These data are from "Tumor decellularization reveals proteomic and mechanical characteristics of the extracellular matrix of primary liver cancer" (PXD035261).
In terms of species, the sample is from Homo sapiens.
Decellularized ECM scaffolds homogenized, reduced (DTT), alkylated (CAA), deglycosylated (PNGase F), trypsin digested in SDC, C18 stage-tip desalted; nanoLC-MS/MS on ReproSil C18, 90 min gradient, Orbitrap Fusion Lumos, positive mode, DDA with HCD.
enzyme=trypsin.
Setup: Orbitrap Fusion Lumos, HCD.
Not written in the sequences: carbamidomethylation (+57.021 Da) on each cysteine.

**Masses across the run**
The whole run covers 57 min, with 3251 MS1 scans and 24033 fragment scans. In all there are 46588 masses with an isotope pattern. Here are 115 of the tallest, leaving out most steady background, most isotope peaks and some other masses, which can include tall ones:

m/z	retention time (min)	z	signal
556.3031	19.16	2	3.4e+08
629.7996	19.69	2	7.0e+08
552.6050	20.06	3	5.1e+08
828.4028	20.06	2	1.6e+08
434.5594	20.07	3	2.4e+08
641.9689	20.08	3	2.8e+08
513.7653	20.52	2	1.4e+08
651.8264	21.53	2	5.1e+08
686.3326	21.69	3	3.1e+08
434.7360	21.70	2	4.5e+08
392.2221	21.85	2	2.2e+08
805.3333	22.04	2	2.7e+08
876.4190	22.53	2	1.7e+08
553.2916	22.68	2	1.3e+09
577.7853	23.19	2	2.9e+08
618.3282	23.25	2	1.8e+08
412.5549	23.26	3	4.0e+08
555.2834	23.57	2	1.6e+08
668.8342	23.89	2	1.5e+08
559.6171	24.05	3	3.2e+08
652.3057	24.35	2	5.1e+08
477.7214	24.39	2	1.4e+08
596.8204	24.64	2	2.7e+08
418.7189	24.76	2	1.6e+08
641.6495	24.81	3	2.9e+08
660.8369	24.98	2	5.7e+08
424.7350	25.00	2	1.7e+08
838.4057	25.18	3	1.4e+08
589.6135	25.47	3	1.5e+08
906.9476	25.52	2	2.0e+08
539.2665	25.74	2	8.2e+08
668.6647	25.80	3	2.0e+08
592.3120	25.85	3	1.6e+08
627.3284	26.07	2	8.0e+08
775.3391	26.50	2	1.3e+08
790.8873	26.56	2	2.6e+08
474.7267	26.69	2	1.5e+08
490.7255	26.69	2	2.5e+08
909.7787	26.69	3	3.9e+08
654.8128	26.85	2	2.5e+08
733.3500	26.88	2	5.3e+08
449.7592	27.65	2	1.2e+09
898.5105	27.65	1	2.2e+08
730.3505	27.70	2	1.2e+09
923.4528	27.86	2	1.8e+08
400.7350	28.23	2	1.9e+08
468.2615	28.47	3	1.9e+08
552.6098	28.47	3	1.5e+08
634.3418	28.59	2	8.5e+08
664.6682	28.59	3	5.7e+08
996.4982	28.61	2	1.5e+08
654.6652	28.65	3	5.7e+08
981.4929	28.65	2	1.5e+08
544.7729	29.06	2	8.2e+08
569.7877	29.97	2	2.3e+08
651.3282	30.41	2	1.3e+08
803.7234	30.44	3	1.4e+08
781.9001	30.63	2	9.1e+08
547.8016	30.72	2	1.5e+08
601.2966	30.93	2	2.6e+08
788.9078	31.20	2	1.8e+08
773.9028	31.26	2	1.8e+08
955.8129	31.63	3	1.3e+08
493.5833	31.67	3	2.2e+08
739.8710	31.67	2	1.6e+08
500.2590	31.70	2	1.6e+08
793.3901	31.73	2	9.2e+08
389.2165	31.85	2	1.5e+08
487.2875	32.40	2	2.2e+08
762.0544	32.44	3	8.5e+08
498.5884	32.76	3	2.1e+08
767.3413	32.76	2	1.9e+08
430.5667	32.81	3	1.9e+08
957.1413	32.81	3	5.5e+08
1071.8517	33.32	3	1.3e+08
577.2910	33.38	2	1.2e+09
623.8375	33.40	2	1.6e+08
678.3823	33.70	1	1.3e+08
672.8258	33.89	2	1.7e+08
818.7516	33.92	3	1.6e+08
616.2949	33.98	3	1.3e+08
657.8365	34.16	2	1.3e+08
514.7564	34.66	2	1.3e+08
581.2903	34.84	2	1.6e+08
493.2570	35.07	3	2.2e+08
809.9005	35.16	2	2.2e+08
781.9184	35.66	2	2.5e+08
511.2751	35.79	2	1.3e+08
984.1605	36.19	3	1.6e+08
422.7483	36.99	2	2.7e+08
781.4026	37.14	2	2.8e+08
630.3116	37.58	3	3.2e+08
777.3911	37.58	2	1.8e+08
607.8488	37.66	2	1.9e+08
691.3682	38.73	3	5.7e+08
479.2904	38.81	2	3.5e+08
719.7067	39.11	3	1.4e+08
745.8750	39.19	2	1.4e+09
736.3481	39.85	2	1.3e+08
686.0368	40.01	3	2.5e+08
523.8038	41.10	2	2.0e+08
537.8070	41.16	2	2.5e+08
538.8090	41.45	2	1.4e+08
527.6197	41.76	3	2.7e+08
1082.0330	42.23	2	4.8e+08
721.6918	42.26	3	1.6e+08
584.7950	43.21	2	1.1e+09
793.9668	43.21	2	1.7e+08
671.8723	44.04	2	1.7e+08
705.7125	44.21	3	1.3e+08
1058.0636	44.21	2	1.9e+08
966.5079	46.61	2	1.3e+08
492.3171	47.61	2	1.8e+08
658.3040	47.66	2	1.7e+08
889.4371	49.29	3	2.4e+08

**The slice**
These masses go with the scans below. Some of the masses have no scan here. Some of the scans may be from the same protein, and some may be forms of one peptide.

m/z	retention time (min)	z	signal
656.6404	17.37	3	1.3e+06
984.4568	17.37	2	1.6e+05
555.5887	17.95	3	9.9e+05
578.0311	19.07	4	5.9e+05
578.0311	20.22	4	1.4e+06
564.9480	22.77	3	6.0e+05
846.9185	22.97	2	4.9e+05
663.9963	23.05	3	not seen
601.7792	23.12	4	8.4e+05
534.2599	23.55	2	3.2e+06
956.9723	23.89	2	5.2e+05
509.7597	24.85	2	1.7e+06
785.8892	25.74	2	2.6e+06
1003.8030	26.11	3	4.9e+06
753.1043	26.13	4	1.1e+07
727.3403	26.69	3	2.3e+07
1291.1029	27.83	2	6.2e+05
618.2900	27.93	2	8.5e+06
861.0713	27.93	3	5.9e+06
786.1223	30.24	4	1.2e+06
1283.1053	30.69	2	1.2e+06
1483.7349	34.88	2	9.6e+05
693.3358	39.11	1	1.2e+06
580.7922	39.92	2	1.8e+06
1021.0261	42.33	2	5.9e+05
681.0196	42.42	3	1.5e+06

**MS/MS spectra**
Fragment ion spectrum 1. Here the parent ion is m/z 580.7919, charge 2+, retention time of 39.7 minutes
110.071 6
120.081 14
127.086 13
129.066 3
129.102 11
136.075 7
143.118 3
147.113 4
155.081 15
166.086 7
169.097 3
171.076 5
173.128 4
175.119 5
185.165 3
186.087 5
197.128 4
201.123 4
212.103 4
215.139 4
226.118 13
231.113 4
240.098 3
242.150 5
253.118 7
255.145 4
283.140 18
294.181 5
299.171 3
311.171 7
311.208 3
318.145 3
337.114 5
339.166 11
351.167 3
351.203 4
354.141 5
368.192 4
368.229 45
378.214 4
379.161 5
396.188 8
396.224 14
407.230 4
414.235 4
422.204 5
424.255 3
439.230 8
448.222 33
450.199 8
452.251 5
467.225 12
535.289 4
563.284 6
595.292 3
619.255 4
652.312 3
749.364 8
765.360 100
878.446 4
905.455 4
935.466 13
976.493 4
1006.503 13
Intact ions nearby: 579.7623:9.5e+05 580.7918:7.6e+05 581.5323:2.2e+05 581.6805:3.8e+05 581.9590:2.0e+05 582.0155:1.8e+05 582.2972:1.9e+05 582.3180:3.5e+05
ID: GPAGIP[+15.9949]GFP[+15.9949]GMK
Conf.: weak
Other candidates: GPAGIP[+15.9949]GFPGM[+15.9949]K, weak
Labelled peaks, taking the likeliest candidate: y7 (765.360), a5 (368.229), y4 (448.222), b4 (283.140), b2 (155.081), b5 (396.224), Imm-F (120.081), b3 (226.118), y9 (935.466), a2 (127.086), y10 (1006.503), y1-H2O (129.102), internal AGI (242.150), internal PAGIP[+15.9949] (452.251), internal P[+15.9949]G (171.076), internal P[+15.9949]GFP[+15.9949]GM (619.255), y8 (878.446), a4 (255.145), y1 (147.113), b5-H2O (378.214), y3-NH3 (318.145), internal AG (129.066), internal PA (169.097), y5 (595.292), y6 (652.312)

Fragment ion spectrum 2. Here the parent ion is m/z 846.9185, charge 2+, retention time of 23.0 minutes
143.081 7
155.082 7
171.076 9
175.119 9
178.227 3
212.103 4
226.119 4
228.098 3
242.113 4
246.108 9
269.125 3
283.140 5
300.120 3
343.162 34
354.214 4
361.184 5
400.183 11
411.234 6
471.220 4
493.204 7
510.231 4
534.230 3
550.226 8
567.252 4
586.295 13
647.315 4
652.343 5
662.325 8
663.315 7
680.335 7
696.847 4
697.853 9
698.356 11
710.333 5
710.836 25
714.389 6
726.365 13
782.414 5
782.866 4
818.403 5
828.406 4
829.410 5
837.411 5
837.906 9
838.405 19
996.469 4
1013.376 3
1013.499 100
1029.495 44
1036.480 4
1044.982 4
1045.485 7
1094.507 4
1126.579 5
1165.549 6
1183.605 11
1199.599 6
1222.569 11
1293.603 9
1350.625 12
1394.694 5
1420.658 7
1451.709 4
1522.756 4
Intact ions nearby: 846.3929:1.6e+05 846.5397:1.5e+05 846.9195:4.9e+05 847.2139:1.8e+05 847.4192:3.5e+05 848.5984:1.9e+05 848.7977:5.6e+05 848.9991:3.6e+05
ID: GP[+15.9949]AGPNGIP[+15.9949]GEKGPAGER
Conf.: moderate
Other candidates: none found
Labelled peaks: y10 (1013.499), prec-NH3²⁺ (838.405), y6 (586.295), y15²⁺ (726.365), y12 (1183.605), y14²⁺+i (698.356), y1 (175.119), b2 (171.076), y14²⁺ (697.853), prec-H2O²⁺ (837.906), b8-H2O (662.325), b7-NH3 (550.226), b8-NH3 (663.315), b8 (680.335), internal GP (155.082), b6-NH3 (493.204), a2 (143.081), y7 (714.389), y14 (1394.694), y17²⁺ (818.403), internal GPAG (283.140), y11 (1126.579), a8 (652.343), y3 (361.184), internal AGP (226.119), y10-NH3 (996.469), b6 (510.231), internal KGPA (354.214), y15 (1451.709), internal PN (212.103), b3 (242.113), y16 (1522.756), b7 (567.252), internal GPN (269.125), internal P[+15.9949]GE (300.120)

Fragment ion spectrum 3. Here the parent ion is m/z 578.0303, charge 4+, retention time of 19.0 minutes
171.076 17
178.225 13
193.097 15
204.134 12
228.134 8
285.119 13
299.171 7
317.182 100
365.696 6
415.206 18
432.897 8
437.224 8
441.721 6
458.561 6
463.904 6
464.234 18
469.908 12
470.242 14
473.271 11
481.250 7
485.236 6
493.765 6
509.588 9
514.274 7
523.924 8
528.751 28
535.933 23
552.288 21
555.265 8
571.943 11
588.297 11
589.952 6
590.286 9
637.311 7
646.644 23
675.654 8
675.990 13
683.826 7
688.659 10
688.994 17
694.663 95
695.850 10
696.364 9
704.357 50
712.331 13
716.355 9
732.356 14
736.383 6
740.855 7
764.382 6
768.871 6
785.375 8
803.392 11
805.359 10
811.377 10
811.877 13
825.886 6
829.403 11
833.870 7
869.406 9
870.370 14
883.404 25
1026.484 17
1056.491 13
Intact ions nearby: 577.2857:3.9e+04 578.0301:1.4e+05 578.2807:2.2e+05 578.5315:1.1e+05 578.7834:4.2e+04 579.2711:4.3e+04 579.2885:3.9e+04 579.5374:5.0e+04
ID: GGLGSP[+15.9949]GPKGDKGEP[+15.9949]GGP[+15.9949]GADGVP[+15.9949]GK
Conf.: moderate
Other candidates: none found
Labelled peaks: y3 (317.182), y23³⁺ (694.663), y12²⁺ (528.751), y21³⁺ (646.644), y9²⁺ (415.206), internal P[+15.9949]G (171.076), y24³⁺ (732.356), internal GGP[+15.9949]G (285.119), y22³⁺+i (675.990), y12 (1056.491), y2 (204.134), y5 (473.271), y9 (829.403), y6 (588.297), y19³⁺+i (590.286), y8 (716.355), y10-NH3 (869.406), y22³⁺ (675.654), b3 (228.134), b15²⁺ (683.826), b17²⁺ (740.855), y3-H2O (299.171), b6 (485.236), y19³⁺ (589.952), b19²⁺ (825.886)

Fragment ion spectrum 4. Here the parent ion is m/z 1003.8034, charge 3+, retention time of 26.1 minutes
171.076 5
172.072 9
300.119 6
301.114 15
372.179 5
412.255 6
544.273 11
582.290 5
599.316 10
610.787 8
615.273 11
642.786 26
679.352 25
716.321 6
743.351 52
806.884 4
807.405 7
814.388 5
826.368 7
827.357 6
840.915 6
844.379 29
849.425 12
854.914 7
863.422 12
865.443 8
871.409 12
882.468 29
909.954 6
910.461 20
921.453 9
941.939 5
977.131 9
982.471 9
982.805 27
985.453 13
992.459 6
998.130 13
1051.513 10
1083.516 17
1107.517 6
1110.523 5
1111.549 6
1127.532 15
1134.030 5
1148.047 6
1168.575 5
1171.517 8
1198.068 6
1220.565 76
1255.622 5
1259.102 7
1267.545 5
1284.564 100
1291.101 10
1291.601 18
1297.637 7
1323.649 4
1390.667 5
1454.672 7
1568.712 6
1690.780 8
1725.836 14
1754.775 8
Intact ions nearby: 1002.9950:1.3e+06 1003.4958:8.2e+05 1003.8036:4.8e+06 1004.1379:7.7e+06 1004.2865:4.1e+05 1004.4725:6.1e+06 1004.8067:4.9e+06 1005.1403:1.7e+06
ID: NGEKGETGAP[+15.9949]GLKGENGLP[+15.9949]GENGAP[+15.9949]GPM[+15.9949]GPR
Conf.: very weak
Other candidates: NGEKGETGAP[+15.9949]GLKGENGLP[+15.9949]GENGAP[+15.9949]GP[+15.9949]MGPR, very weak; NGEKGETGAP[+15.9949]GLKGENGLP[+15.9949]GENGAP[+15.9949]GPMGP[+15.9949]R, very weak
Labelled peaks, taking the likeliest candidate: y13 (1284.564), y13-CH4SO (1220.565), y7 (743.351), b9 (844.379), prec-CH4SO³⁺+i (982.805), y13²⁺ (642.786), y7-CH4SO (679.352), y27²⁺+i (1291.601), y22²⁺ (1083.516), b12 (1127.532), b3 (301.114), b18 (1725.836), prec-NH3³⁺ (998.130), y10 (985.453), b18²⁺ (863.422), y9 (871.409), b6 (615.273), y27²⁺ (1291.101), y22-CH4SO²⁺ (1051.513), prec-CH4SO³⁺ (982.471), b2 (172.072), y10-CH4SO (921.453), y18 (1754.775), y13-CH4SO²⁺ (610.787), y18-CH4SO (1690.780), y12 (1171.517), b9-H2O (826.368), y9-CH4SO (807.405), y15 (1454.672), y27-CH4SO²⁺ (1259.102), b18-NH3²⁺ (854.914), y16 (1568.712), internal P[+15.9949]GLK (412.255), b9-NH3 (827.357), internal P[+15.9949]GE (300.119), y25²⁺ (1198.068), b7 (716.321), y12-CH4SO (1107.517), b13 (1255.622), y19²⁺ (941.939), b24²⁺ (1134.030), y7²⁺ (372.179), y15-CH4SO (1390.667), y8 (814.388), y13-NH3 (1267.545), internal P[+15.9949]G (171.076), b17²⁺ (806.884)

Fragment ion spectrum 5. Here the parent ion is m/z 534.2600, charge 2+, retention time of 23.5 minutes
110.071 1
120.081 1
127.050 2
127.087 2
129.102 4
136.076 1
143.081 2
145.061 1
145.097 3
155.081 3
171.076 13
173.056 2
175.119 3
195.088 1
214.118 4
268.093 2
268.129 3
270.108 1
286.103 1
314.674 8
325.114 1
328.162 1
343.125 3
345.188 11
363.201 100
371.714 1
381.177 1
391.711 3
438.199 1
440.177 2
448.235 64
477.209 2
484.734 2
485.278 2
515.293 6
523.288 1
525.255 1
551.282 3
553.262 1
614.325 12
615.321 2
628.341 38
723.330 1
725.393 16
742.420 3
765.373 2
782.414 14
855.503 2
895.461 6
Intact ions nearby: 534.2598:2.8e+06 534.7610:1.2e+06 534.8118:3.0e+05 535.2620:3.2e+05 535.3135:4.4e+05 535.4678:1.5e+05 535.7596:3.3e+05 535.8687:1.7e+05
ID: GDP[+15.9949]GPP[+15.9949]GIP[+15.9949]GR
Conf.: moderate
Other candidates: none found
Labelled peaks: y7²⁺ (363.201), y9²⁺ (448.235), y6 (628.341), y7 (725.393), y8 (782.414), internal P[+15.9949]G (171.076), y3 (345.188), y6²⁺ (314.674), y5 (515.293), y9 (895.461), y8²⁺ (391.711), y1 (175.119), b4 (343.125), internal P[+15.9949]GPP[+15.9949]GI (551.282), internal P[+15.9949]GP (268.129), internal GP (155.081), internal GP-CO (127.087), internal P[+15.9949]G-CO (143.081), b3-H2O (268.093), b5 (440.177), b2 (173.056), prec-H2O²⁺ (525.255), internal P[+15.9949]GPP[+15.9949] (381.177), b8 (723.330), b4-H2O (325.114), y3-NH3 (328.162), internal P[+15.9949]GPP[+15.9949]G (438.199), b3 (286.103), a2 (145.061)

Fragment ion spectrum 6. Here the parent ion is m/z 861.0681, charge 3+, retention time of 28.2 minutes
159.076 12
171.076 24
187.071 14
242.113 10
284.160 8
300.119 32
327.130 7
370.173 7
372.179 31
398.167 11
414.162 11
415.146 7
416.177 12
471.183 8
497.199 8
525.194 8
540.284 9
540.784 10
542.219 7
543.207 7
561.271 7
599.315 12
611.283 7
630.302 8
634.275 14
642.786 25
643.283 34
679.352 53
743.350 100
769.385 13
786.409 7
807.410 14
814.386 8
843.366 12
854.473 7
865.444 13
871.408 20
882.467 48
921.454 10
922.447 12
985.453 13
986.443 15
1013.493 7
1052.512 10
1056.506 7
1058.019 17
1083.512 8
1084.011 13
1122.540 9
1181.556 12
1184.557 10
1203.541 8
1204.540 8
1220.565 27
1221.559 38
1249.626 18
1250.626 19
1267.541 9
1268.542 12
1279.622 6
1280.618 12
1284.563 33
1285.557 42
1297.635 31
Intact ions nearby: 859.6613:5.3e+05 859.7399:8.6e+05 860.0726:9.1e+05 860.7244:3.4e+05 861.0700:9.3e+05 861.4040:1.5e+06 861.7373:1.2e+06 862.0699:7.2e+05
ID: GETGAP[+15.9949]GLKGENGLP[+15.9949]GENGAP[+15.9949]GPM[+15.9949]GPR
Conf.: very weak
Other candidates: GETGAP[+15.9949]GLKGENGLP[+15.9949]GENGAP[+15.9949]GPMGP[+15.9949]R, very weak; GETGAP[+15.9949]GLKGENGLP[+15.9949]GENGAP[+15.9949]GP[+15.9949]MGPR, very weak
Labelled peaks, taking the likeliest candidate: y7 (743.350), y7-CH4SO (679.352), y13+i (1285.557), y13-CH4SO+i (1221.559), y13²⁺+i (643.283), y13 (1284.563), internal P[+15.9949]GE (300.119), b14 (1297.635), y7²⁺ (372.179), y13-CH4SO (1220.565), y13²⁺ (642.786), y9 (871.408), b2 (187.071), y9-CH4SO (807.410), y13-NH3²⁺ (634.275), y22²⁺+i (1084.011), y10 (985.453), y13-NH3+i (1268.542), b14-NH3 (1280.618), a2 (159.076), b5 (416.177), internal P[+15.9949]GEN (414.162), b5-H2O (398.167), b13 (1184.557), y10-CH4SO (921.454), internal GAP[+15.9949] (242.113), y13-NH3 (1267.541), internal P[+15.9949]GENG (471.183), y6 (630.302), y8 (814.386), y22²⁺ (1083.512), internal P[+15.9949]GL (284.160), b11 (1013.493), internal P[+15.9949]GENGA (542.219), b4-H2O (327.130), b14-H2O (1279.622)

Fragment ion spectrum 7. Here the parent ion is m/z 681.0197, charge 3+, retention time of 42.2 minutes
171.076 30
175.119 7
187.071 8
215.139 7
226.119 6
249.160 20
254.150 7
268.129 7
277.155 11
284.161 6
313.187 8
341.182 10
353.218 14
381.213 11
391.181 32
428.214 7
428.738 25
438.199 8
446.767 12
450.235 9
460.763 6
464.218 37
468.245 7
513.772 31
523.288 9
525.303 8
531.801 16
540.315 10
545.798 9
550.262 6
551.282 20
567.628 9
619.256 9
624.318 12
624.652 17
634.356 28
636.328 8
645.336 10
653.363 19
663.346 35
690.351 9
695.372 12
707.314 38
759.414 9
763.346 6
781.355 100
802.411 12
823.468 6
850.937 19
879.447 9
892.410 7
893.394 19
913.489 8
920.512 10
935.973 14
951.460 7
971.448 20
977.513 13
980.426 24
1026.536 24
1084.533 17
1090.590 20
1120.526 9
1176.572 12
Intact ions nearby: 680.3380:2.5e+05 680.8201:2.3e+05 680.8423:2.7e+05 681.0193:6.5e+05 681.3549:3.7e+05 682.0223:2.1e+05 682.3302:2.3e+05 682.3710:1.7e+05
ID: GLP[+15.9949]GPP[+15.9949]GIKGP[+15.9949]AGIP[+15.9949]GFP[+15.9949]GM[+15.9949]K
Conf.: very weak
Other candidates: GLP[+15.9949]GP[+15.9949]P[+15.9949]GIKGPAGIP[+15.9949]GFP[+15.9949]GM[+15.9949]K, very weak
Labelled peaks, taking the likeliest candidate: y7 (781.355), y4 (464.218), y7²⁺ (391.181), b12 (1090.590), b6 (551.282), y17²⁺ (850.937), y19³⁺+i (624.652), y19²⁺ (935.973), y16²⁺ (802.411), y19³⁺ (624.318), internal LP[+15.9949]GP (381.213), b4 (341.182), a6 (523.288), b12²⁺ (545.798), y18²⁺ (879.447), a4 (313.187), internal P[+15.9949]GPP[+15.9949]G (438.199), internal P[+15.9949]GP (268.129), y9 (951.460), internal P[+15.9949]AGIP[+15.9949] (468.245), b3 (284.161)

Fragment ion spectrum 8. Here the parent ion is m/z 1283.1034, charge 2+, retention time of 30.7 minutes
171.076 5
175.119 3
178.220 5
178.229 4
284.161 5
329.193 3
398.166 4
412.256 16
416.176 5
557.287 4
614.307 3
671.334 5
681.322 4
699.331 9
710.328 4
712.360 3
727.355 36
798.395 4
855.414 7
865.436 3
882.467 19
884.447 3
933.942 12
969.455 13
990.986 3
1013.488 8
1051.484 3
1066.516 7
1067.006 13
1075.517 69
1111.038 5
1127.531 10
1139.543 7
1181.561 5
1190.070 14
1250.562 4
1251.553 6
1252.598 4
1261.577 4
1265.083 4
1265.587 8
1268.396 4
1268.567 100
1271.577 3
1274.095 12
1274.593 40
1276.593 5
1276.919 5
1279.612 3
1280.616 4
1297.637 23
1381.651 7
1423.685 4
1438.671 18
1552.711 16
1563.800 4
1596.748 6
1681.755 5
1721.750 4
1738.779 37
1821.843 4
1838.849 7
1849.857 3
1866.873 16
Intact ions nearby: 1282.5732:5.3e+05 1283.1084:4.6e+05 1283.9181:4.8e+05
ID: GETGAP[+15.9949]GLKGENGLP[+15.9949]GENGAP[+15.9949]GPMGPR
Conf.: moderate
Other candidates: none found
Labelled peaks: y13 (1268.567), y22²⁺ (1075.517), prec-NH3²⁺ (1274.593), y18 (1738.779), y7 (727.355), b14 (1297.637), y15 (1438.671), y16 (1552.711), internal P[+15.9949]GLK (412.256), y19 (1866.873), y25²⁺ (1190.070), y10 (969.455), y22-NH3²⁺ (1067.006), y19²⁺ (933.942), prec-H2O²⁺ (1274.095), b12 (1127.531), b8 (699.331), b11 (1013.488), y14 (1381.651), y9 (855.414), b20 (1838.849), y22-H2O²⁺ (1066.516), y24²⁺ (1139.543), b17 (1596.748), internal P[+15.9949]GL (284.161), y23²⁺ (1111.038), b5 (416.176), y17 (1681.755), a8 (671.334), internal P[+15.9949]G (171.076), y25-NH3²⁺ (1181.561), y7-NH3 (710.328), y8 (798.395), b14-NH3 (1280.616), b8-H2O (681.322), y18-NH3 (1721.750), y5 (557.287), y13-H2O (1250.562), b5-H2O (398.166), y19-NH3 (1849.857), b10 (884.447), y1 (175.119), y3 (329.193), y6 (614.307)

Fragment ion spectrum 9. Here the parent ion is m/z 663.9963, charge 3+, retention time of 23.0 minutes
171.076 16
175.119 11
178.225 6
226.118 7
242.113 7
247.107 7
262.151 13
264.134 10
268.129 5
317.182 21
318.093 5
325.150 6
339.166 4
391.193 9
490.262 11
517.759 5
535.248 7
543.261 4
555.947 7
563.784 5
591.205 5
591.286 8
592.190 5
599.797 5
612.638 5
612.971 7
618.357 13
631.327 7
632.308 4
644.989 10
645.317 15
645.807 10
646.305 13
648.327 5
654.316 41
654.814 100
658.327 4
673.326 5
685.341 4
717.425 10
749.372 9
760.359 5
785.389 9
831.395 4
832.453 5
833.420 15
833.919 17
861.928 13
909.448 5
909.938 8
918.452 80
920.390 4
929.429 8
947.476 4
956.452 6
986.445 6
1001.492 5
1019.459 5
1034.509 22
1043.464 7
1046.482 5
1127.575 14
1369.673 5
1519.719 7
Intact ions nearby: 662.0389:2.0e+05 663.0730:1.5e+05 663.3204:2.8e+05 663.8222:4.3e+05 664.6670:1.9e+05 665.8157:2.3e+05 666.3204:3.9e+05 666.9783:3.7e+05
ID: GPP[+15.9949]GPAGANGAP[+15.9949]GLRGGAGEP[+15.9949]GK
Conf.: weak
Other candidates: none found
Labelled peaks: y21²⁺ (918.452), y3 (317.182), y19²⁺+i (833.919), y22³⁺+i (645.317), y19²⁺ (833.420), y12 (1127.575), y20²⁺ (861.928), y22³⁺ (644.989), y17²⁺ (749.372), y21-NH3²⁺ (909.938), internal GPA (226.118), internal GAP[+15.9949] (242.113), y21³⁺+i (612.971), b4 (325.150), b3 (268.129), y21-H2O²⁺ (909.448), y21³⁺ (612.638), y15 (1369.673), y15²⁺ (685.341), internal P[+15.9949]GPA (339.166)

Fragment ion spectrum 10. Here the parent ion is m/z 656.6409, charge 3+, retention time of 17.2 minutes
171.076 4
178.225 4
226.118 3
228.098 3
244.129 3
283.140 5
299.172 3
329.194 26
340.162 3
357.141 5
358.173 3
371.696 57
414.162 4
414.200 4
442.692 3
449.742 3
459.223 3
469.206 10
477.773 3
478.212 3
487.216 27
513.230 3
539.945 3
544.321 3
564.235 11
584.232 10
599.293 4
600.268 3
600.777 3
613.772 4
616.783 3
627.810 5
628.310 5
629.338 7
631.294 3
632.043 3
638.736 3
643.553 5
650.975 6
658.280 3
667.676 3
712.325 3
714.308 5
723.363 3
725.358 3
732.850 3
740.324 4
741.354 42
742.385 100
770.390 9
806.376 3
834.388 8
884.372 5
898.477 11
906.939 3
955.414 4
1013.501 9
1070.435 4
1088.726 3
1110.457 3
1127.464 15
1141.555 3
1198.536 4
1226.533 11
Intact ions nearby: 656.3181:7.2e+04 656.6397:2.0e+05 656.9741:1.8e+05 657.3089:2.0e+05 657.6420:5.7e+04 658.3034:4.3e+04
ID: GDKGEP[+15.9949]GGP[+15.9949]GADGVP[+15.9949]GKDGPR
Conf.: strong
Other candidates: none found
Labelled peaks: y7 (742.385), y7²⁺ (371.696), y16²⁺ (741.354), b5 (487.216), y3 (329.194), b13 (1127.464), y9 (898.477), b13²⁺ (564.235), b14 (1226.533), b5-H2O (469.206), y10 (1013.501), y18²⁺ (834.388), y6 (629.338), y13²⁺+i (628.310), b8 (714.308), y13²⁺ (627.810), b3-H2O (283.140), b10 (884.372), internal GEP[+15.9949]G (357.141), internal P[+15.9949]GADG (414.162), y19³⁺ (599.293), b12 (1070.435), a14 (1198.536), b14²⁺ (613.772), b11 (955.414), b4-NH3²⁺ (171.076), internal P[+15.9949]GKD (414.200), b4 (358.173), b10²⁺ (442.692), y7-NH3 (725.358), b4-H2O (340.162), b11²⁺ (478.212), internal DK (244.129), internal P[+15.9949]GG (228.098), internal P[+15.9949]GADGV (513.230), b6 (600.268), internal P[+15.9949]GK (299.172), y9²⁺ (449.742), y12 (1141.555), a5 (459.223)

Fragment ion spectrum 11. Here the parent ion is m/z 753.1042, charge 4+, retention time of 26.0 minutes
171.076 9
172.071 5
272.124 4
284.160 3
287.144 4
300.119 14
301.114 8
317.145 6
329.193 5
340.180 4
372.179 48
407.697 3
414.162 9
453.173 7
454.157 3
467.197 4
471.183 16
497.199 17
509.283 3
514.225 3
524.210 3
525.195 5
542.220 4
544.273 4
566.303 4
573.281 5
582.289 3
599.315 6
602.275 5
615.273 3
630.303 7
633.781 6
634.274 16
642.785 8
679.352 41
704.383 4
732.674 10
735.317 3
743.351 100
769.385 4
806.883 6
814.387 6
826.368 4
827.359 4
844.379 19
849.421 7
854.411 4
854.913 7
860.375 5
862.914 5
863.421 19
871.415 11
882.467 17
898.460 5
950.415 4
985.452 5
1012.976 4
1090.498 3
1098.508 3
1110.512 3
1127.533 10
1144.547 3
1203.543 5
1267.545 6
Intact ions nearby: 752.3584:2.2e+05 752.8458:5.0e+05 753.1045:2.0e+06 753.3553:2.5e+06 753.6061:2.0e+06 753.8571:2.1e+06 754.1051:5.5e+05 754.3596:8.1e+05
ID: NGEKGETGAP[+15.9949]GLKGENGLP[+15.9949]GENGAP[+15.9949]GPM[+15.9949]GPR
Conf.: very weak
Other candidates: NGEKGETGAP[+15.9949]GLKGENGLP[+15.9949]GENGAP[+15.9949]GP[+15.9949]MGPR, very weak
Labelled peaks, taking the likeliest candidate: y7 (743.351), y7²⁺ (372.179), y7-CH4SO (679.352), b9 (844.379), b18²⁺ (863.421), internal P[+15.9949]GENG (471.183), y13-NH3²⁺ (634.274), internal P[+15.9949]GE (300.119), y9 (871.415), b23³⁺ (732.674), b12 (1127.533), internal P[+15.9949]G (171.076), internal P[+15.9949]GEN (414.162), y13²⁺ (642.785), b3 (301.114), y6 (630.303), b18-NH3²⁺ (854.913), y13-NH3 (1267.545), b17²⁺ (806.883), y8 (814.387), y13-H2O²⁺ (633.781), y5 (573.281), b2 (172.071), y10 (985.452), y3 (329.193), b18-H2O²⁺ (854.411), b21²⁺ (1012.976), b9-NH3 (827.359), internal P[+15.9949]GENGA (542.220), b9-H2O (826.368), y5²⁺ (287.144), y6-CH4SO (566.303), y7-CH4SO²⁺ (340.180), y8²⁺ (407.697), y5-CH4SO (509.283), b12-NH3 (1110.512), b23²⁺ (1098.508), b6 (615.273), internal P[+15.9949]GL (284.160)

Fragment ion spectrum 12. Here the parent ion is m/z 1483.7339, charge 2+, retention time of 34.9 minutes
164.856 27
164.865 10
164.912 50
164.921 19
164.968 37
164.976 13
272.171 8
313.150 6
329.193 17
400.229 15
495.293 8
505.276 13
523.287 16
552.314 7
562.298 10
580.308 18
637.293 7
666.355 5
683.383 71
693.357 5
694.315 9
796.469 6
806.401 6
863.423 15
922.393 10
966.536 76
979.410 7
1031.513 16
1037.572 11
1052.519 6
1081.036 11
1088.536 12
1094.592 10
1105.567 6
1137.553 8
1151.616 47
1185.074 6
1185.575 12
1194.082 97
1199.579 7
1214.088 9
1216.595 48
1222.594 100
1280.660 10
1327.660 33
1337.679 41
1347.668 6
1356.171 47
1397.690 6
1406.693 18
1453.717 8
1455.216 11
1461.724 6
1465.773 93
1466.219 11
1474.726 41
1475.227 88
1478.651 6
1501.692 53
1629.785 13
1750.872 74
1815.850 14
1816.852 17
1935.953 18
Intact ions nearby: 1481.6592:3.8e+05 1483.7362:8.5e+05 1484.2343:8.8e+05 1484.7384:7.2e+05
ID: GPTGPIGP[+15.9949]P[+15.9949]GPAGQP[+15.9949]GDKGEGGAP[+15.9949]GLP[+15.9949]GIAGPR
Conf.: moderate
Other candidates: none found
Labelled peaks: y27²⁺ (1222.594), y26²⁺ (1194.082), y16 (1465.773), prec-NH3²⁺ (1475.227), y10 (966.536), y19 (1750.872), y7 (683.383), b17 (1501.692), b14 (1216.595), y13 (1151.616), y30²⁺ (1356.171), y15 (1337.679), prec-H2O²⁺ (1474.726), y29²⁺ (1327.660), y21 (1935.953), y31²⁺ (1406.693), b7 (580.308), y3 (329.193), b20+i (1816.852), b6 (523.287), b12 (1031.513), b10 (863.423), y4 (400.229), b20 (1815.850), b6-H2O (505.276), b18 (1629.785), b13 (1088.536), y26-NH3²⁺ (1185.575), y32²⁺ (1455.216), y11 (1037.572), y24²⁺ (1081.036), b7-H2O (562.298), y12 (1094.592), y14 (1280.660), y27-NH3²⁺ (1214.088), a6 (495.293), y25²⁺ (1137.553), y2 (272.171), a7 (552.314), y31-H2O²⁺ (1397.690), y30-NH3²⁺ (1347.668), y26-H2O²⁺ (1185.074), b4 (313.150), y23²⁺ (1052.519), y8 (796.469), b9 (806.401), b8 (693.357), y7-NH3 (666.355)

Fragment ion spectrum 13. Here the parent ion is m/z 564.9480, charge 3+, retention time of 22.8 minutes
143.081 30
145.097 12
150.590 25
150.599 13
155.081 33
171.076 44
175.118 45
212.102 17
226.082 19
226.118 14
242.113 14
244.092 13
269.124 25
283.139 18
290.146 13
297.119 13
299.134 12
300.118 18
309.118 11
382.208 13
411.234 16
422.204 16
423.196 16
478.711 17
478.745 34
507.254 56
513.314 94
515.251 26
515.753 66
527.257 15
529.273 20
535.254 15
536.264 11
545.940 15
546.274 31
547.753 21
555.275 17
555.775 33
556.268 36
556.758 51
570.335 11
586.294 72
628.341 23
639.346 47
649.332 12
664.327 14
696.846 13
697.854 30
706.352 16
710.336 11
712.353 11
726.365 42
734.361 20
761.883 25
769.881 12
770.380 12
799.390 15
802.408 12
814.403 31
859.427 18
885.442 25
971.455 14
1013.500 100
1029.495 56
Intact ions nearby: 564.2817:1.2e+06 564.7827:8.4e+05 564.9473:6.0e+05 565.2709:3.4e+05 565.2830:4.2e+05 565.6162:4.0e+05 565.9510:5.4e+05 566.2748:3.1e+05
ID: GP[+15.9949]AGPNGIP[+15.9949]GEKGPAGER
Conf.: very weak
Other candidates: none found
Labelled peaks: y10 (1013.500), y6 (586.294), y10²⁺ (507.254), y1 (175.118), b2 (171.076), y15²⁺ (726.365), a2 (143.081), y14²⁺ (697.854), internal GPN (269.124), y16²⁺ (761.883), y5 (529.273), internal GPAG (283.139), internal P[+15.9949]GE (300.118), y17³⁺ (545.940), b3 (242.113), internal AGP (226.118), internal PNGI (382.208), y13²⁺ (649.332), b4 (299.134)

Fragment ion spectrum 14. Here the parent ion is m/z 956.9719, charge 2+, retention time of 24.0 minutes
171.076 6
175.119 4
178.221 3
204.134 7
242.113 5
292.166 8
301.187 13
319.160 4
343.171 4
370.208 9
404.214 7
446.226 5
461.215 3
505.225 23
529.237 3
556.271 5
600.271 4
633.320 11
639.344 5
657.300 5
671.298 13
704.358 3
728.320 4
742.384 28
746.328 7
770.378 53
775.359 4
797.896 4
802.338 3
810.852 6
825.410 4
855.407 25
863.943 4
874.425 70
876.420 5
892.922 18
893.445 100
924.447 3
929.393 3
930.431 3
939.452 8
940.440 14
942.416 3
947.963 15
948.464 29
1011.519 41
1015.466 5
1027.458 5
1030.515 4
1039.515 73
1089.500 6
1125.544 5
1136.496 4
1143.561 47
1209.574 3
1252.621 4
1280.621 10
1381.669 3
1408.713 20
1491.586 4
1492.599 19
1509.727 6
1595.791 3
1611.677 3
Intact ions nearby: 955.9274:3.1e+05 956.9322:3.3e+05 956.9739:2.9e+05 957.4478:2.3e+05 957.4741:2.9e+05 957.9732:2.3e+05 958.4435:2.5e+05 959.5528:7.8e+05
ID: GERGEAGIP[+15.9949]GVP[+15.9949]GAKGEDGK
Conf.: moderate
Other candidates: none found
Labelled peaks: b11 (1039.515), y9 (874.425), b8 (770.378), y12 (1143.561), a11 (1011.519), prec-NH3²⁺ (948.464), a8 (742.384), b18²⁺ (855.407), y5 (505.225), b15 (1408.713), prec-H2O²⁺ (947.963), b10 (940.440), y6 (633.320), b14 (1280.621), internal P[+15.9949]GAK (370.208), y2 (204.134), internal P[+15.9949]G (171.076), b7 (657.300), internal P[+15.9949]GAKGE (556.271), y12-H2O (1125.544), internal P[+15.9949]GA (242.113), y3 (319.160), a14 (1252.621), y11 (1030.515), b17²⁺ (797.896), b3 (343.171), b6 (600.271), y18²⁺ (863.943), b5 (529.237), b13 (1209.574), y7 (704.358)

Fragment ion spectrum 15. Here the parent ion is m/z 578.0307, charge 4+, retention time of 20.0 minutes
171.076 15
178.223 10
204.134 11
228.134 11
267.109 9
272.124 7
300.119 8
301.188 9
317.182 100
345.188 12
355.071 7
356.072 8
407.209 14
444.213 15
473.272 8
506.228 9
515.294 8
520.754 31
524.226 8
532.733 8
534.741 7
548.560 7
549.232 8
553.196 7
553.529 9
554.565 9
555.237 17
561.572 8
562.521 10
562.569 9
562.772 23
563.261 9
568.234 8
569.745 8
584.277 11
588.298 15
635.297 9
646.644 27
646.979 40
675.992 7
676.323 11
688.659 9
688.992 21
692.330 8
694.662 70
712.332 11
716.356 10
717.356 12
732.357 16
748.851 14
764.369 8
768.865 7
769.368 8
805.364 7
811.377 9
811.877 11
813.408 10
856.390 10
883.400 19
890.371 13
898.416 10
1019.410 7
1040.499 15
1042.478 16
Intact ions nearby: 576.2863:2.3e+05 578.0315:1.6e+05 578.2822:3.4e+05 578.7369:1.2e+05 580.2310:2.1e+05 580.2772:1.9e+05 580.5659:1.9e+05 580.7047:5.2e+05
ID: GGLGSP[+15.9949]GP[+15.9949]KGDKGEP[+15.9949]GGPGADGVP[+15.9949]GK
Conf.: very weak
Other candidates: none found
Labelled peaks: y3 (317.182), y23³⁺ (694.662), y21³⁺+i (646.979), y12²⁺ (520.754), y21³⁺ (646.644), y24³⁺ (732.357), internal P[+15.9949]G (171.076), y6 (588.298), y12 (1040.499), y9²⁺ (407.209), b17²⁺ (748.851), b3 (228.134), y2 (204.134), y8 (716.356), y9 (813.408), y5 (473.272), internal GEP[+15.9949] (300.119), internal DGV (272.124)

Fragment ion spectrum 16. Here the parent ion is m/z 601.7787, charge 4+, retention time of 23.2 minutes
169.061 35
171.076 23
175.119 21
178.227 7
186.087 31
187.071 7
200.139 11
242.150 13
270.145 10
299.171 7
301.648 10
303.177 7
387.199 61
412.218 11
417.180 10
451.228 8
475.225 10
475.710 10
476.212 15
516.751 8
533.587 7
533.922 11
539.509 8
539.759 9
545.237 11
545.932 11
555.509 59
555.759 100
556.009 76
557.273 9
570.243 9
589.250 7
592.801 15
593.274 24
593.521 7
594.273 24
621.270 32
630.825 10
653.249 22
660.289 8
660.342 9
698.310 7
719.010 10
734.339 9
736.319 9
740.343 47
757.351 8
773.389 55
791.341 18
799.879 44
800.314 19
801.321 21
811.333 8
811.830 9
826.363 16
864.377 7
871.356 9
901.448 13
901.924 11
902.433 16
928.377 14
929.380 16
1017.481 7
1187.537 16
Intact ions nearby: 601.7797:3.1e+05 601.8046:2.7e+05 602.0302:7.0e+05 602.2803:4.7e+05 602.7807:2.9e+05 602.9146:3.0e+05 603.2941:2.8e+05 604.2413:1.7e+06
ID: GQP[+15.9949]GVM[+15.9949]GFP[+15.9949]GP[+15.9949]KGNDGAP[+15.9949]GKNGER
Conf.: weak
Other candidates: none found
Labelled peaks: y22⁴⁺+i (555.759), y22⁴⁺+2i (556.009), y7²⁺ (387.199), y22⁴⁺ (555.509), y7 (773.389), y22³⁺ (740.343), y16²⁺ (799.879), b2-NH3 (169.061), internal P[+15.9949]GVM[+15.9949]GF (621.270), b2 (186.087), y12²⁺ (594.273), y1 (175.119), y18²⁺+i (902.433), y12 (1187.537), y9 (901.448), y18²⁺ (901.924), internal P[+15.9949]GP[+15.9949]K (412.218), y16³⁺+i (533.922), internal P[+15.9949]GV (270.145), internal P[+15.9949]GVM[+15.9949] (417.180), y4 (475.225), y6 (660.342), y9²⁺ (451.228), internal GP[+15.9949]K (299.171), y16³⁺ (533.587), b18-NH3²⁺ (864.377)

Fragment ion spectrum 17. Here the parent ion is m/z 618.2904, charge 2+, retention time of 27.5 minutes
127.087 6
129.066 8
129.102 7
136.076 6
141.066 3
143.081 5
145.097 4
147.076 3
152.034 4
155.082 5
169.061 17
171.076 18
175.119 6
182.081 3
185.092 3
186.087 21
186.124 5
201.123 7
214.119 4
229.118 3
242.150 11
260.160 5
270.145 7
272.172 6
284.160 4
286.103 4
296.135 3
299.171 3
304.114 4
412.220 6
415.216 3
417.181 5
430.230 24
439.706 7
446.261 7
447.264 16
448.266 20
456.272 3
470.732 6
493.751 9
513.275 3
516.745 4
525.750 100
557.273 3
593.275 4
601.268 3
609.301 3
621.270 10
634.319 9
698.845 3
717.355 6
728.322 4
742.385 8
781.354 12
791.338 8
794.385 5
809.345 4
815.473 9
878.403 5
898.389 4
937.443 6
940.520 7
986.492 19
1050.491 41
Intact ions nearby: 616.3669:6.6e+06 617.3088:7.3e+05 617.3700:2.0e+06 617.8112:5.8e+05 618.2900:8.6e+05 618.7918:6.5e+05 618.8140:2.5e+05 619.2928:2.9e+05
ID: GQP[+15.9949]GVM[+15.9949]GFP[+15.9949]GP[+15.9949]K
Conf.: moderate
Other candidates: none found
Labelled peaks: y10²⁺ (525.750), y10 (1050.491), y4 (430.230), b2 (186.087), y10-CH4SO (986.492), internal P[+15.9949]G (171.076), b2-NH3 (169.061), y7 (781.354), y2-H2O (242.150), internal P[+15.9949]GVM[+15.9949]GF (621.270), y6 (634.319), y10-CH4SO²⁺ (493.751), internal P[+15.9949]GV (270.145), y1-H2O (129.102), y9 (937.443), y4-H2O (412.220), y7-CH4SO (717.355), internal P[+15.9949]G-CO (143.081), internal P[+15.9949]GVM[+15.9949] (417.181), y2 (260.160), y3-H2O (299.171)

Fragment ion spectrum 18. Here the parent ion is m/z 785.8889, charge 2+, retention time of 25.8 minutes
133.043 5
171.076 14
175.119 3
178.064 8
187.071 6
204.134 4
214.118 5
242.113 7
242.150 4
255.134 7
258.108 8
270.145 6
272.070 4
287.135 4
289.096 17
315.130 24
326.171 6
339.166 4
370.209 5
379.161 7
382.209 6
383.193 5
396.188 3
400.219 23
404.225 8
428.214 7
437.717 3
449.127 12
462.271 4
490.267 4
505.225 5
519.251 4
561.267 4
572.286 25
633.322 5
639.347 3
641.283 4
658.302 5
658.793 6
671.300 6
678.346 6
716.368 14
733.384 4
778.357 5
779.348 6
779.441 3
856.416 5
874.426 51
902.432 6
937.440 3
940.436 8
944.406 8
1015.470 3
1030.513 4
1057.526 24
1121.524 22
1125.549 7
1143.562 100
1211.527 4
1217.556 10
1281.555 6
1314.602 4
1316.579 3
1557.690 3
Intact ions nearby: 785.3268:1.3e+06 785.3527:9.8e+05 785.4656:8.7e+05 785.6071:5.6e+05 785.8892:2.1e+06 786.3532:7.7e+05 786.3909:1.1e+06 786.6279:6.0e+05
ID: GEAGIP[+15.9949]GVP[+15.9949]GAKGEDGK
Conf.: moderate
Other candidates: none found
Labelled peaks: y12 (1143.562), y9 (874.426), y12²⁺ (572.286), b4 (315.130), a5 (400.219), internal P[+15.9949]G (171.076), b3 (258.108), b5 (428.214), internal P[+15.9949]GA (242.113), y12-H2O (1125.549), b2 (187.071), internal P[+15.9949]GV (270.145), y5 (505.225), y9-H2O (856.416), internal P[+15.9949]GAK (370.209), internal P[+15.9949]GVP[+15.9949] (383.193), y6 (633.322), internal AGI (242.150), y2 (204.134), y11 (1030.513), a4 (287.135), y9²⁺ (437.717)

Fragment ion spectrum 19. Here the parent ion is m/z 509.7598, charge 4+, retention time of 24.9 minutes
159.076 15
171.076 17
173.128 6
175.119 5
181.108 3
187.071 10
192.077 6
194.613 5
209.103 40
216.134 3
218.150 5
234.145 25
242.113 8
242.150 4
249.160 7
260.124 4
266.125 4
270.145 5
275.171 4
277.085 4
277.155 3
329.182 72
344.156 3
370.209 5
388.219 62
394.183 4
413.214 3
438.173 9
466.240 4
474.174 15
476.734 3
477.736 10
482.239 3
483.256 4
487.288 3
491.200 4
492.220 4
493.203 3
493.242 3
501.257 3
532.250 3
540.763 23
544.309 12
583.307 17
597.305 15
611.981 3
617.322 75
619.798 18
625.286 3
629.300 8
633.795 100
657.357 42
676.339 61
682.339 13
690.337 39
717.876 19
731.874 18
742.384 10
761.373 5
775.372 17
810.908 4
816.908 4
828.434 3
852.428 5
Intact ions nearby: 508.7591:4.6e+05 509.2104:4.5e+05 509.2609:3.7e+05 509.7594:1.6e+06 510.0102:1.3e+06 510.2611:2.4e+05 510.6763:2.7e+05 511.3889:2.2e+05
ID: GEP[+15.9949]GPRGERGEAGIP[+15.9949]GVP[+15.9949]GAK
Conf.: very weak
Other candidates: none found
Labelled peaks: b13²⁺ (633.795), y19³⁺ (617.322), y7²⁺ (329.182), y4 (388.219), y7 (657.357), b14²⁺ (690.337), b16²⁺ (775.372), internal P[+15.9949]G (171.076), a2 (159.076), y6 (544.309), b2 (187.071), internal P[+15.9949]GA (242.113), y2 (218.150), internal P[+15.9949]GV (270.145), y4-H2O (370.209), y4²⁺ (194.613), internal AGI (242.150), y3 (275.171), y5 (487.288), b9²⁺ (476.734), b13-NH3²⁺ (625.286)

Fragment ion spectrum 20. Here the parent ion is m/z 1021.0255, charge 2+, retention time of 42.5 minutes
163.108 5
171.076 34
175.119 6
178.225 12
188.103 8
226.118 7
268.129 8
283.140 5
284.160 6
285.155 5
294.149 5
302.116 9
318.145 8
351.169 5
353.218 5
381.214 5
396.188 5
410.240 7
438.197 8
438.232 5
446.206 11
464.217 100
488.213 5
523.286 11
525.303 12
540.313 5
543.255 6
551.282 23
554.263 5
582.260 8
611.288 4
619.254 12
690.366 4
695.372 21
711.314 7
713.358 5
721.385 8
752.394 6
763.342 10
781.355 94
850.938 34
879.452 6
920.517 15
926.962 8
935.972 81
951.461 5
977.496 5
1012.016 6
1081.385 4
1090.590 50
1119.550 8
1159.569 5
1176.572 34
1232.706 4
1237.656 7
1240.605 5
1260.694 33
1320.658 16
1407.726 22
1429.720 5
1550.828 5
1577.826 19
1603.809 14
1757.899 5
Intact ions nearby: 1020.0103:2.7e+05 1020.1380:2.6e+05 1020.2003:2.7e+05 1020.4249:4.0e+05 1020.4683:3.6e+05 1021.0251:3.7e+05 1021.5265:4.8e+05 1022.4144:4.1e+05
ID: GLP[+15.9949]GPP[+15.9949]GIKGP[+15.9949]AGIP[+15.9949]GFP[+15.9949]GM[+15.9949]K
Conf.: moderate
Other candidates: none found
Labelled peaks: y4 (464.217), y7 (781.355), y19²⁺ (935.972), b12 (1090.590), y17²⁺ (850.938), internal P[+15.9949]G (171.076), b14 (1260.694), b6 (551.282), b17 (1577.826), y13 (1320.658), y16 (1603.809), a6 (523.286), y4-H2O (446.206), internal P[+15.9949]GF (318.145), internal P[+15.9949]GP (268.129), internal P[+15.9949]GPP[+15.9949]G (438.197), b8 (721.385), a5 (410.240), y18²⁺ (879.452), prec-H2O²⁺ (1012.016), b3 (284.160), internal P[+15.9949]GFP[+15.9949]G (488.213), y9 (951.461), b5 (438.232), y18 (1757.899), internal LP[+15.9949]GP (381.214), y2 (294.149), y3 (351.169), a14 (1232.706), y5 (611.288)

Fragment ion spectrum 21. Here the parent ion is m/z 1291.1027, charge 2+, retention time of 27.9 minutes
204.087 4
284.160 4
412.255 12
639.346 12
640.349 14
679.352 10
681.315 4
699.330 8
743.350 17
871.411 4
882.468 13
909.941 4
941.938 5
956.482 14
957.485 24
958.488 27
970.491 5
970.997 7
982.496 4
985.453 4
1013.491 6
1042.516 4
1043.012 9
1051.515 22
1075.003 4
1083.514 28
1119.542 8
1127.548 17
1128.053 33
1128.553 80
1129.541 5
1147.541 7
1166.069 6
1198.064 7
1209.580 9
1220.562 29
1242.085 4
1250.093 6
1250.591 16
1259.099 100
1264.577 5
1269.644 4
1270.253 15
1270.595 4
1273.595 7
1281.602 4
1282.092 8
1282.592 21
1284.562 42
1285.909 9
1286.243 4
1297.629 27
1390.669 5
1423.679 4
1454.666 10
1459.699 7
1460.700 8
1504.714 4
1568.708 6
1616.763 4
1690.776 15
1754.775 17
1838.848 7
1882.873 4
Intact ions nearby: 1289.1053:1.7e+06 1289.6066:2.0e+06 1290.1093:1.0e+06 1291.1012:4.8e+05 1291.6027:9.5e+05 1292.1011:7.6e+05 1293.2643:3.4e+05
ID: GETGAP[+15.9949]GLKGENGLP[+15.9949]GENGAP[+15.9949]GPM[+15.9949]GPR
Conf.: very weak
Other candidates: GETGAP[+15.9949]GLKGENGLP[+15.9949]GENGAP[+15.9949]GP[+15.9949]MGPR, very weak; GETGAP[+15.9949]GLKGENGLP[+15.9949]GENGAP[+15.9949]GPMGP[+15.9949]R, very weak
Labelled peaks, taking the likeliest candidate: prec-CH4SO²⁺ (1259.099), y13 (1284.562), y13-CH4SO (1220.562), y22²⁺ (1083.514), b14 (1297.629), y22-CH4SO²⁺ (1051.515), prec-NH3²⁺ (1282.592), y18 (1754.775), y7 (743.350), y18-CH4SO (1690.776), internal P[+15.9949]GLK (412.255), y15 (1454.666), y7-CH4SO (679.352), prec-H2O²⁺ (1282.092), b8 (699.330), y24²⁺ (1147.541), y25²⁺ (1198.064), b20 (1838.848), b11 (1013.491), y25-CH4SO²⁺ (1166.069), y16 (1568.708), y15-CH4SO (1390.669), y19²⁺ (941.938), internal P[+15.9949]GL (284.160), y22-NH3²⁺ (1075.003), y19 (1882.873), y9 (871.411), y10 (985.453), y19-CH4SO²⁺ (909.941), b8-H2O (681.315), y16-CH4SO (1504.714), a14 (1269.644)

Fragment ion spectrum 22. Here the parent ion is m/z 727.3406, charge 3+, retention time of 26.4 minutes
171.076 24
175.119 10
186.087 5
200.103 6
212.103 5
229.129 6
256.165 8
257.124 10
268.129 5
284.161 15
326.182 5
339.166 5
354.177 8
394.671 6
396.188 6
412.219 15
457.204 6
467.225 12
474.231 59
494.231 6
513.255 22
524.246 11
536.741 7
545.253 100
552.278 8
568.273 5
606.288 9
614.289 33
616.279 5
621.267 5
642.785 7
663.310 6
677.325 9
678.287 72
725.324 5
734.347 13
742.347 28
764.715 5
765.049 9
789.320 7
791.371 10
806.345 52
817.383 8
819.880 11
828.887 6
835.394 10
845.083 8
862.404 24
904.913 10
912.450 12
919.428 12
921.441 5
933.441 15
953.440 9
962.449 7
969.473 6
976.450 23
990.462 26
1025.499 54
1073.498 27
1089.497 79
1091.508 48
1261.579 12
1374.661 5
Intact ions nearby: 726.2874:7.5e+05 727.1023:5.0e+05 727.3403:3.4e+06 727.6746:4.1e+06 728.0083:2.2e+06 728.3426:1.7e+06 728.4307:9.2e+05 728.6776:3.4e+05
ID: GAAGPP[+15.9949]GPP[+15.9949]GAAGTP[+15.9949]GLQGM[+15.9949]P[+15.9949]GER
Conf.: moderate
Other candidates: none found
Labelled peaks: y10²⁺ (545.253), y10 (1089.497), y6 (678.287), y4 (474.231), y10-CH4SO (1025.499), y7 (806.345), b14 (1091.508), y6-CH4SO (614.289), y7-CH4SO (742.347), b14-H2O (1073.498), b13 (990.462), b11 (862.404), internal P[+15.9949]G (171.076), y9 (976.450), y10-CH4SO²⁺ (513.255), internal P[+15.9949]GL (284.161), internal P[+15.9949]GLQ (412.219), b12 (933.441), b9 (734.347), b6 (467.225), y8 (919.428), y9-CH4SO (912.450), b16 (1261.579), b7 (524.246), y17-H2O²⁺ (819.880), b10 (791.371), y1 (175.119), y19-H2O²⁺ (904.913), b4 (257.124), y20-H2O²⁺ (953.440), b5 (354.177), y7-NH3 (789.320), y20²⁺ (962.449), y10-NH3²⁺ (536.741), b3 (200.103), y4-NH3 (457.204), y7-H2O²⁺ (394.671), a4 (229.129), y17²⁺ (828.887), y5 (621.267), b17 (1374.661), a5 (326.182), internal AGPP[+15.9949] (339.166), internal P[+15.9949]GLQGM[+15.9949] (616.279), internal QG (186.087), internal GPP[+15.9949] (268.129)

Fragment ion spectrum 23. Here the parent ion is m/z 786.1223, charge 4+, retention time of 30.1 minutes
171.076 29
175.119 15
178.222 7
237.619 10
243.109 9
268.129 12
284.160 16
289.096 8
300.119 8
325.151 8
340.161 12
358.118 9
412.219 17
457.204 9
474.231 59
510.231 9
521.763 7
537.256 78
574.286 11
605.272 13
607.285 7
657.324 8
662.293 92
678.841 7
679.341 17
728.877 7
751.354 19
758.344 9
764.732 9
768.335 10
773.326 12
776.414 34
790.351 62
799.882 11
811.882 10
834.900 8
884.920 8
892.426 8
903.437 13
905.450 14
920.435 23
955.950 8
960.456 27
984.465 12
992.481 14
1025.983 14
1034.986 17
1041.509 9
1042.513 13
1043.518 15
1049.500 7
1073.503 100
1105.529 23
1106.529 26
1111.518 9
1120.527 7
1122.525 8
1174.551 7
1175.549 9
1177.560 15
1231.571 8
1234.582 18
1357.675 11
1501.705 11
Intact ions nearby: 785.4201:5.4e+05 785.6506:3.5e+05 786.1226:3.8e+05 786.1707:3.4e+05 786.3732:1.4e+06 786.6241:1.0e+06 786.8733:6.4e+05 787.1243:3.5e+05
ID: GGAGPP[+15.9949]GPEGGKGAAGPP[+15.9949]GPP[+15.9949]GAAGTP[+15.9949]GLQGMP[+15.9949]GER
Conf.: moderate
Other candidates: none found
Labelled peaks: y10 (1073.503), y6 (662.293), y10²⁺ (537.256), y7 (790.351), y4 (474.231), internal P[+15.9949]G (171.076), y9 (960.456), b14 (1106.529), b23²⁺ (920.435), b19²⁺ (751.354), b16 (1234.582), b26²⁺ (1034.986), internal P[+15.9949]GLQ (412.219), internal P[+15.9949]GL (284.160), y1 (175.119), b15 (1177.560), b26-H2O²⁺ (1025.983), y5 (605.272), y8 (903.437), internal GPP[+15.9949] (268.129), y7-NH3 (773.326), b5 (340.161), b25²⁺ (984.465), b19 (1501.705), b20²⁺ (799.882), y4²⁺ (237.619), y17-H2O²⁺ (811.882), y11+i (1175.549), b28-NH3²⁺ (1111.518), y4-NH3 (457.204), b4 (243.109), b7 (510.231), b22²⁺ (884.920), internal P[+15.9949]GE (300.119), y12 (1231.571), internal GPP[+15.9949]G (325.151), b24²⁺ (955.950), b8 (607.285), y11 (1174.551)

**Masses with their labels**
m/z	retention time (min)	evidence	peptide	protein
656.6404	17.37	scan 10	GDKGEP[+15.9949]GGP[+15.9949]GADGVP[+15.9949]GKDGPR	COL3A1
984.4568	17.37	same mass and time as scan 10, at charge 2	GDKGEP[+15.9949]GGP[+15.9949]GADGVP[+15.9949]GKDGPR	COL3A1
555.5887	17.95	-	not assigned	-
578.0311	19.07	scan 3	GGLGSP[+15.9949]GPKGDKGEP[+15.9949]GGP[+15.9949]GADGVP[+15.9949]GK (uncertain)	COL3A1, if the peptide is right
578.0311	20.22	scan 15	GGLGSP[+15.9949]GP[+15.9949]KGDKGEP[+15.9949]GGPGADGVP[+15.9949]GK (only a guess)	COL3A1, if the peptide is right
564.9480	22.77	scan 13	GP[+15.9949]AGPNGIP[+15.9949]GEKGPAGER (only a guess)	COL3A1, if the peptide is right
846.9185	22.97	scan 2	GP[+15.9949]AGPNGIP[+15.9949]GEKGPAGER (uncertain)	COL3A1, if the peptide is right
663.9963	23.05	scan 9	GPP[+15.9949]GPAGANGAP[+15.9949]GLRGGAGEP[+15.9949]GK (only a guess)	COL3A1, if the peptide is right
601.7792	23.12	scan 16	GQP[+15.9949]GVM[+15.9949]GFP[+15.9949]GP[+15.9949]KGNDGAP[+15.9949]GKNGER (only a guess)	COL3A1, if the peptide is right
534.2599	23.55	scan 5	GDP[+15.9949]GPP[+15.9949]GIP[+15.9949]GR (uncertain)	COL3A1, if the peptide is right
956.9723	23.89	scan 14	GERGEAGIP[+15.9949]GVP[+15.9949]GAKGEDGK (uncertain)	COL3A1, if the peptide is right
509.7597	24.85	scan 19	GEP[+15.9949]GPRGERGEAGIP[+15.9949]GVP[+15.9949]GAK (only a guess)	COL3A1, if the peptide is right
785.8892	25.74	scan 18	GEAGIP[+15.9949]GVP[+15.9949]GAKGEDGK (uncertain)	COL3A1, if the peptide is right
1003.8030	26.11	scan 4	NGEKGETGAP[+15.9949]GLKGENGLP[+15.9949]GENGAP[+15.9949]GPM[+15.9949]GPR (only a guess)	COL3A1, if the peptide is right
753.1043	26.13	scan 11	NGEKGETGAP[+15.9949]GLKGENGLP[+15.9949]GENGAP[+15.9949]GPM[+15.9949]GPR (only a guess)	COL3A1, if the peptide is right
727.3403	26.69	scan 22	GAAGPP[+15.9949]GPP[+15.9949]GAAGTP[+15.9949]GLQGM[+15.9949]P[+15.9949]GER (uncertain)	COL3A1, if the peptide is right
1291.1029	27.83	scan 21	GETGAP[+15.9949]GLKGENGLP[+15.9949]GENGAP[+15.9949]GPM[+15.9949]GPR (only a guess)	COL3A1, if the peptide is right
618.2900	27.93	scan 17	GQP[+15.9949]GVM[+15.9949]GFP[+15.9949]GP[+15.9949]K (uncertain)	COL3A1 (or a close relative), if the peptide is right
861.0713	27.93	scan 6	GETGAP[+15.9949]GLKGENGLP[+15.9949]GENGAP[+15.9949]GPM[+15.9949]GPR (only a guess)	COL3A1, if the peptide is right
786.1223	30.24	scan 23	GGAGPP[+15.9949]GPEGGKGAAGPP[+15.9949]GPP[+15.9949]GAAGTP[+15.9949]GLQGMP[+15.9949]GER (uncertain)	COL3A1, if the peptide is right
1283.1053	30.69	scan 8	GETGAP[+15.9949]GLKGENGLP[+15.9949]GENGAP[+15.9949]GPMGPR (uncertain)	COL3A1, if the peptide is right
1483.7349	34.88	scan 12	GPTGPIGP[+15.9949]P[+15.9949]GPAGQP[+15.9949]GDKGEGGAP[+15.9949]GLP[+15.9949]GIAGPR (uncertain)	COL3A1, if the peptide is right
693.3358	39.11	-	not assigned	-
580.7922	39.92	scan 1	GPAGIP[+15.9949]GFP[+15.9949]GMK (site uncertain)	COL3A1
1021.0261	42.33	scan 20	GLP[+15.9949]GPP[+15.9949]GIKGP[+15.9949]AGIP[+15.9949]GFP[+15.9949]GM[+15.9949]K (uncertain)	COL3A1, if the peptide is right
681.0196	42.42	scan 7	GLP[+15.9949]GPP[+15.9949]GIKGP[+15.9949]AGIP[+15.9949]GFP[+15.9949]GM[+15.9949]K (only a guess)	COL3A1, if the peptide is right

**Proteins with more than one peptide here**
- Scans 1 and 10: 2 peptides of Collagen alpha-1(III) chain (COL3A1, P02461). These scans cover residues 252-263 and 741-761 of its 1466 residues. Scans 2, 3, 4, 5, 6, 7, 8, 9, 11, 12, 13, 14, 15, 16, 17, 18, 19, 20, 21, 22 and 23 may belong here too.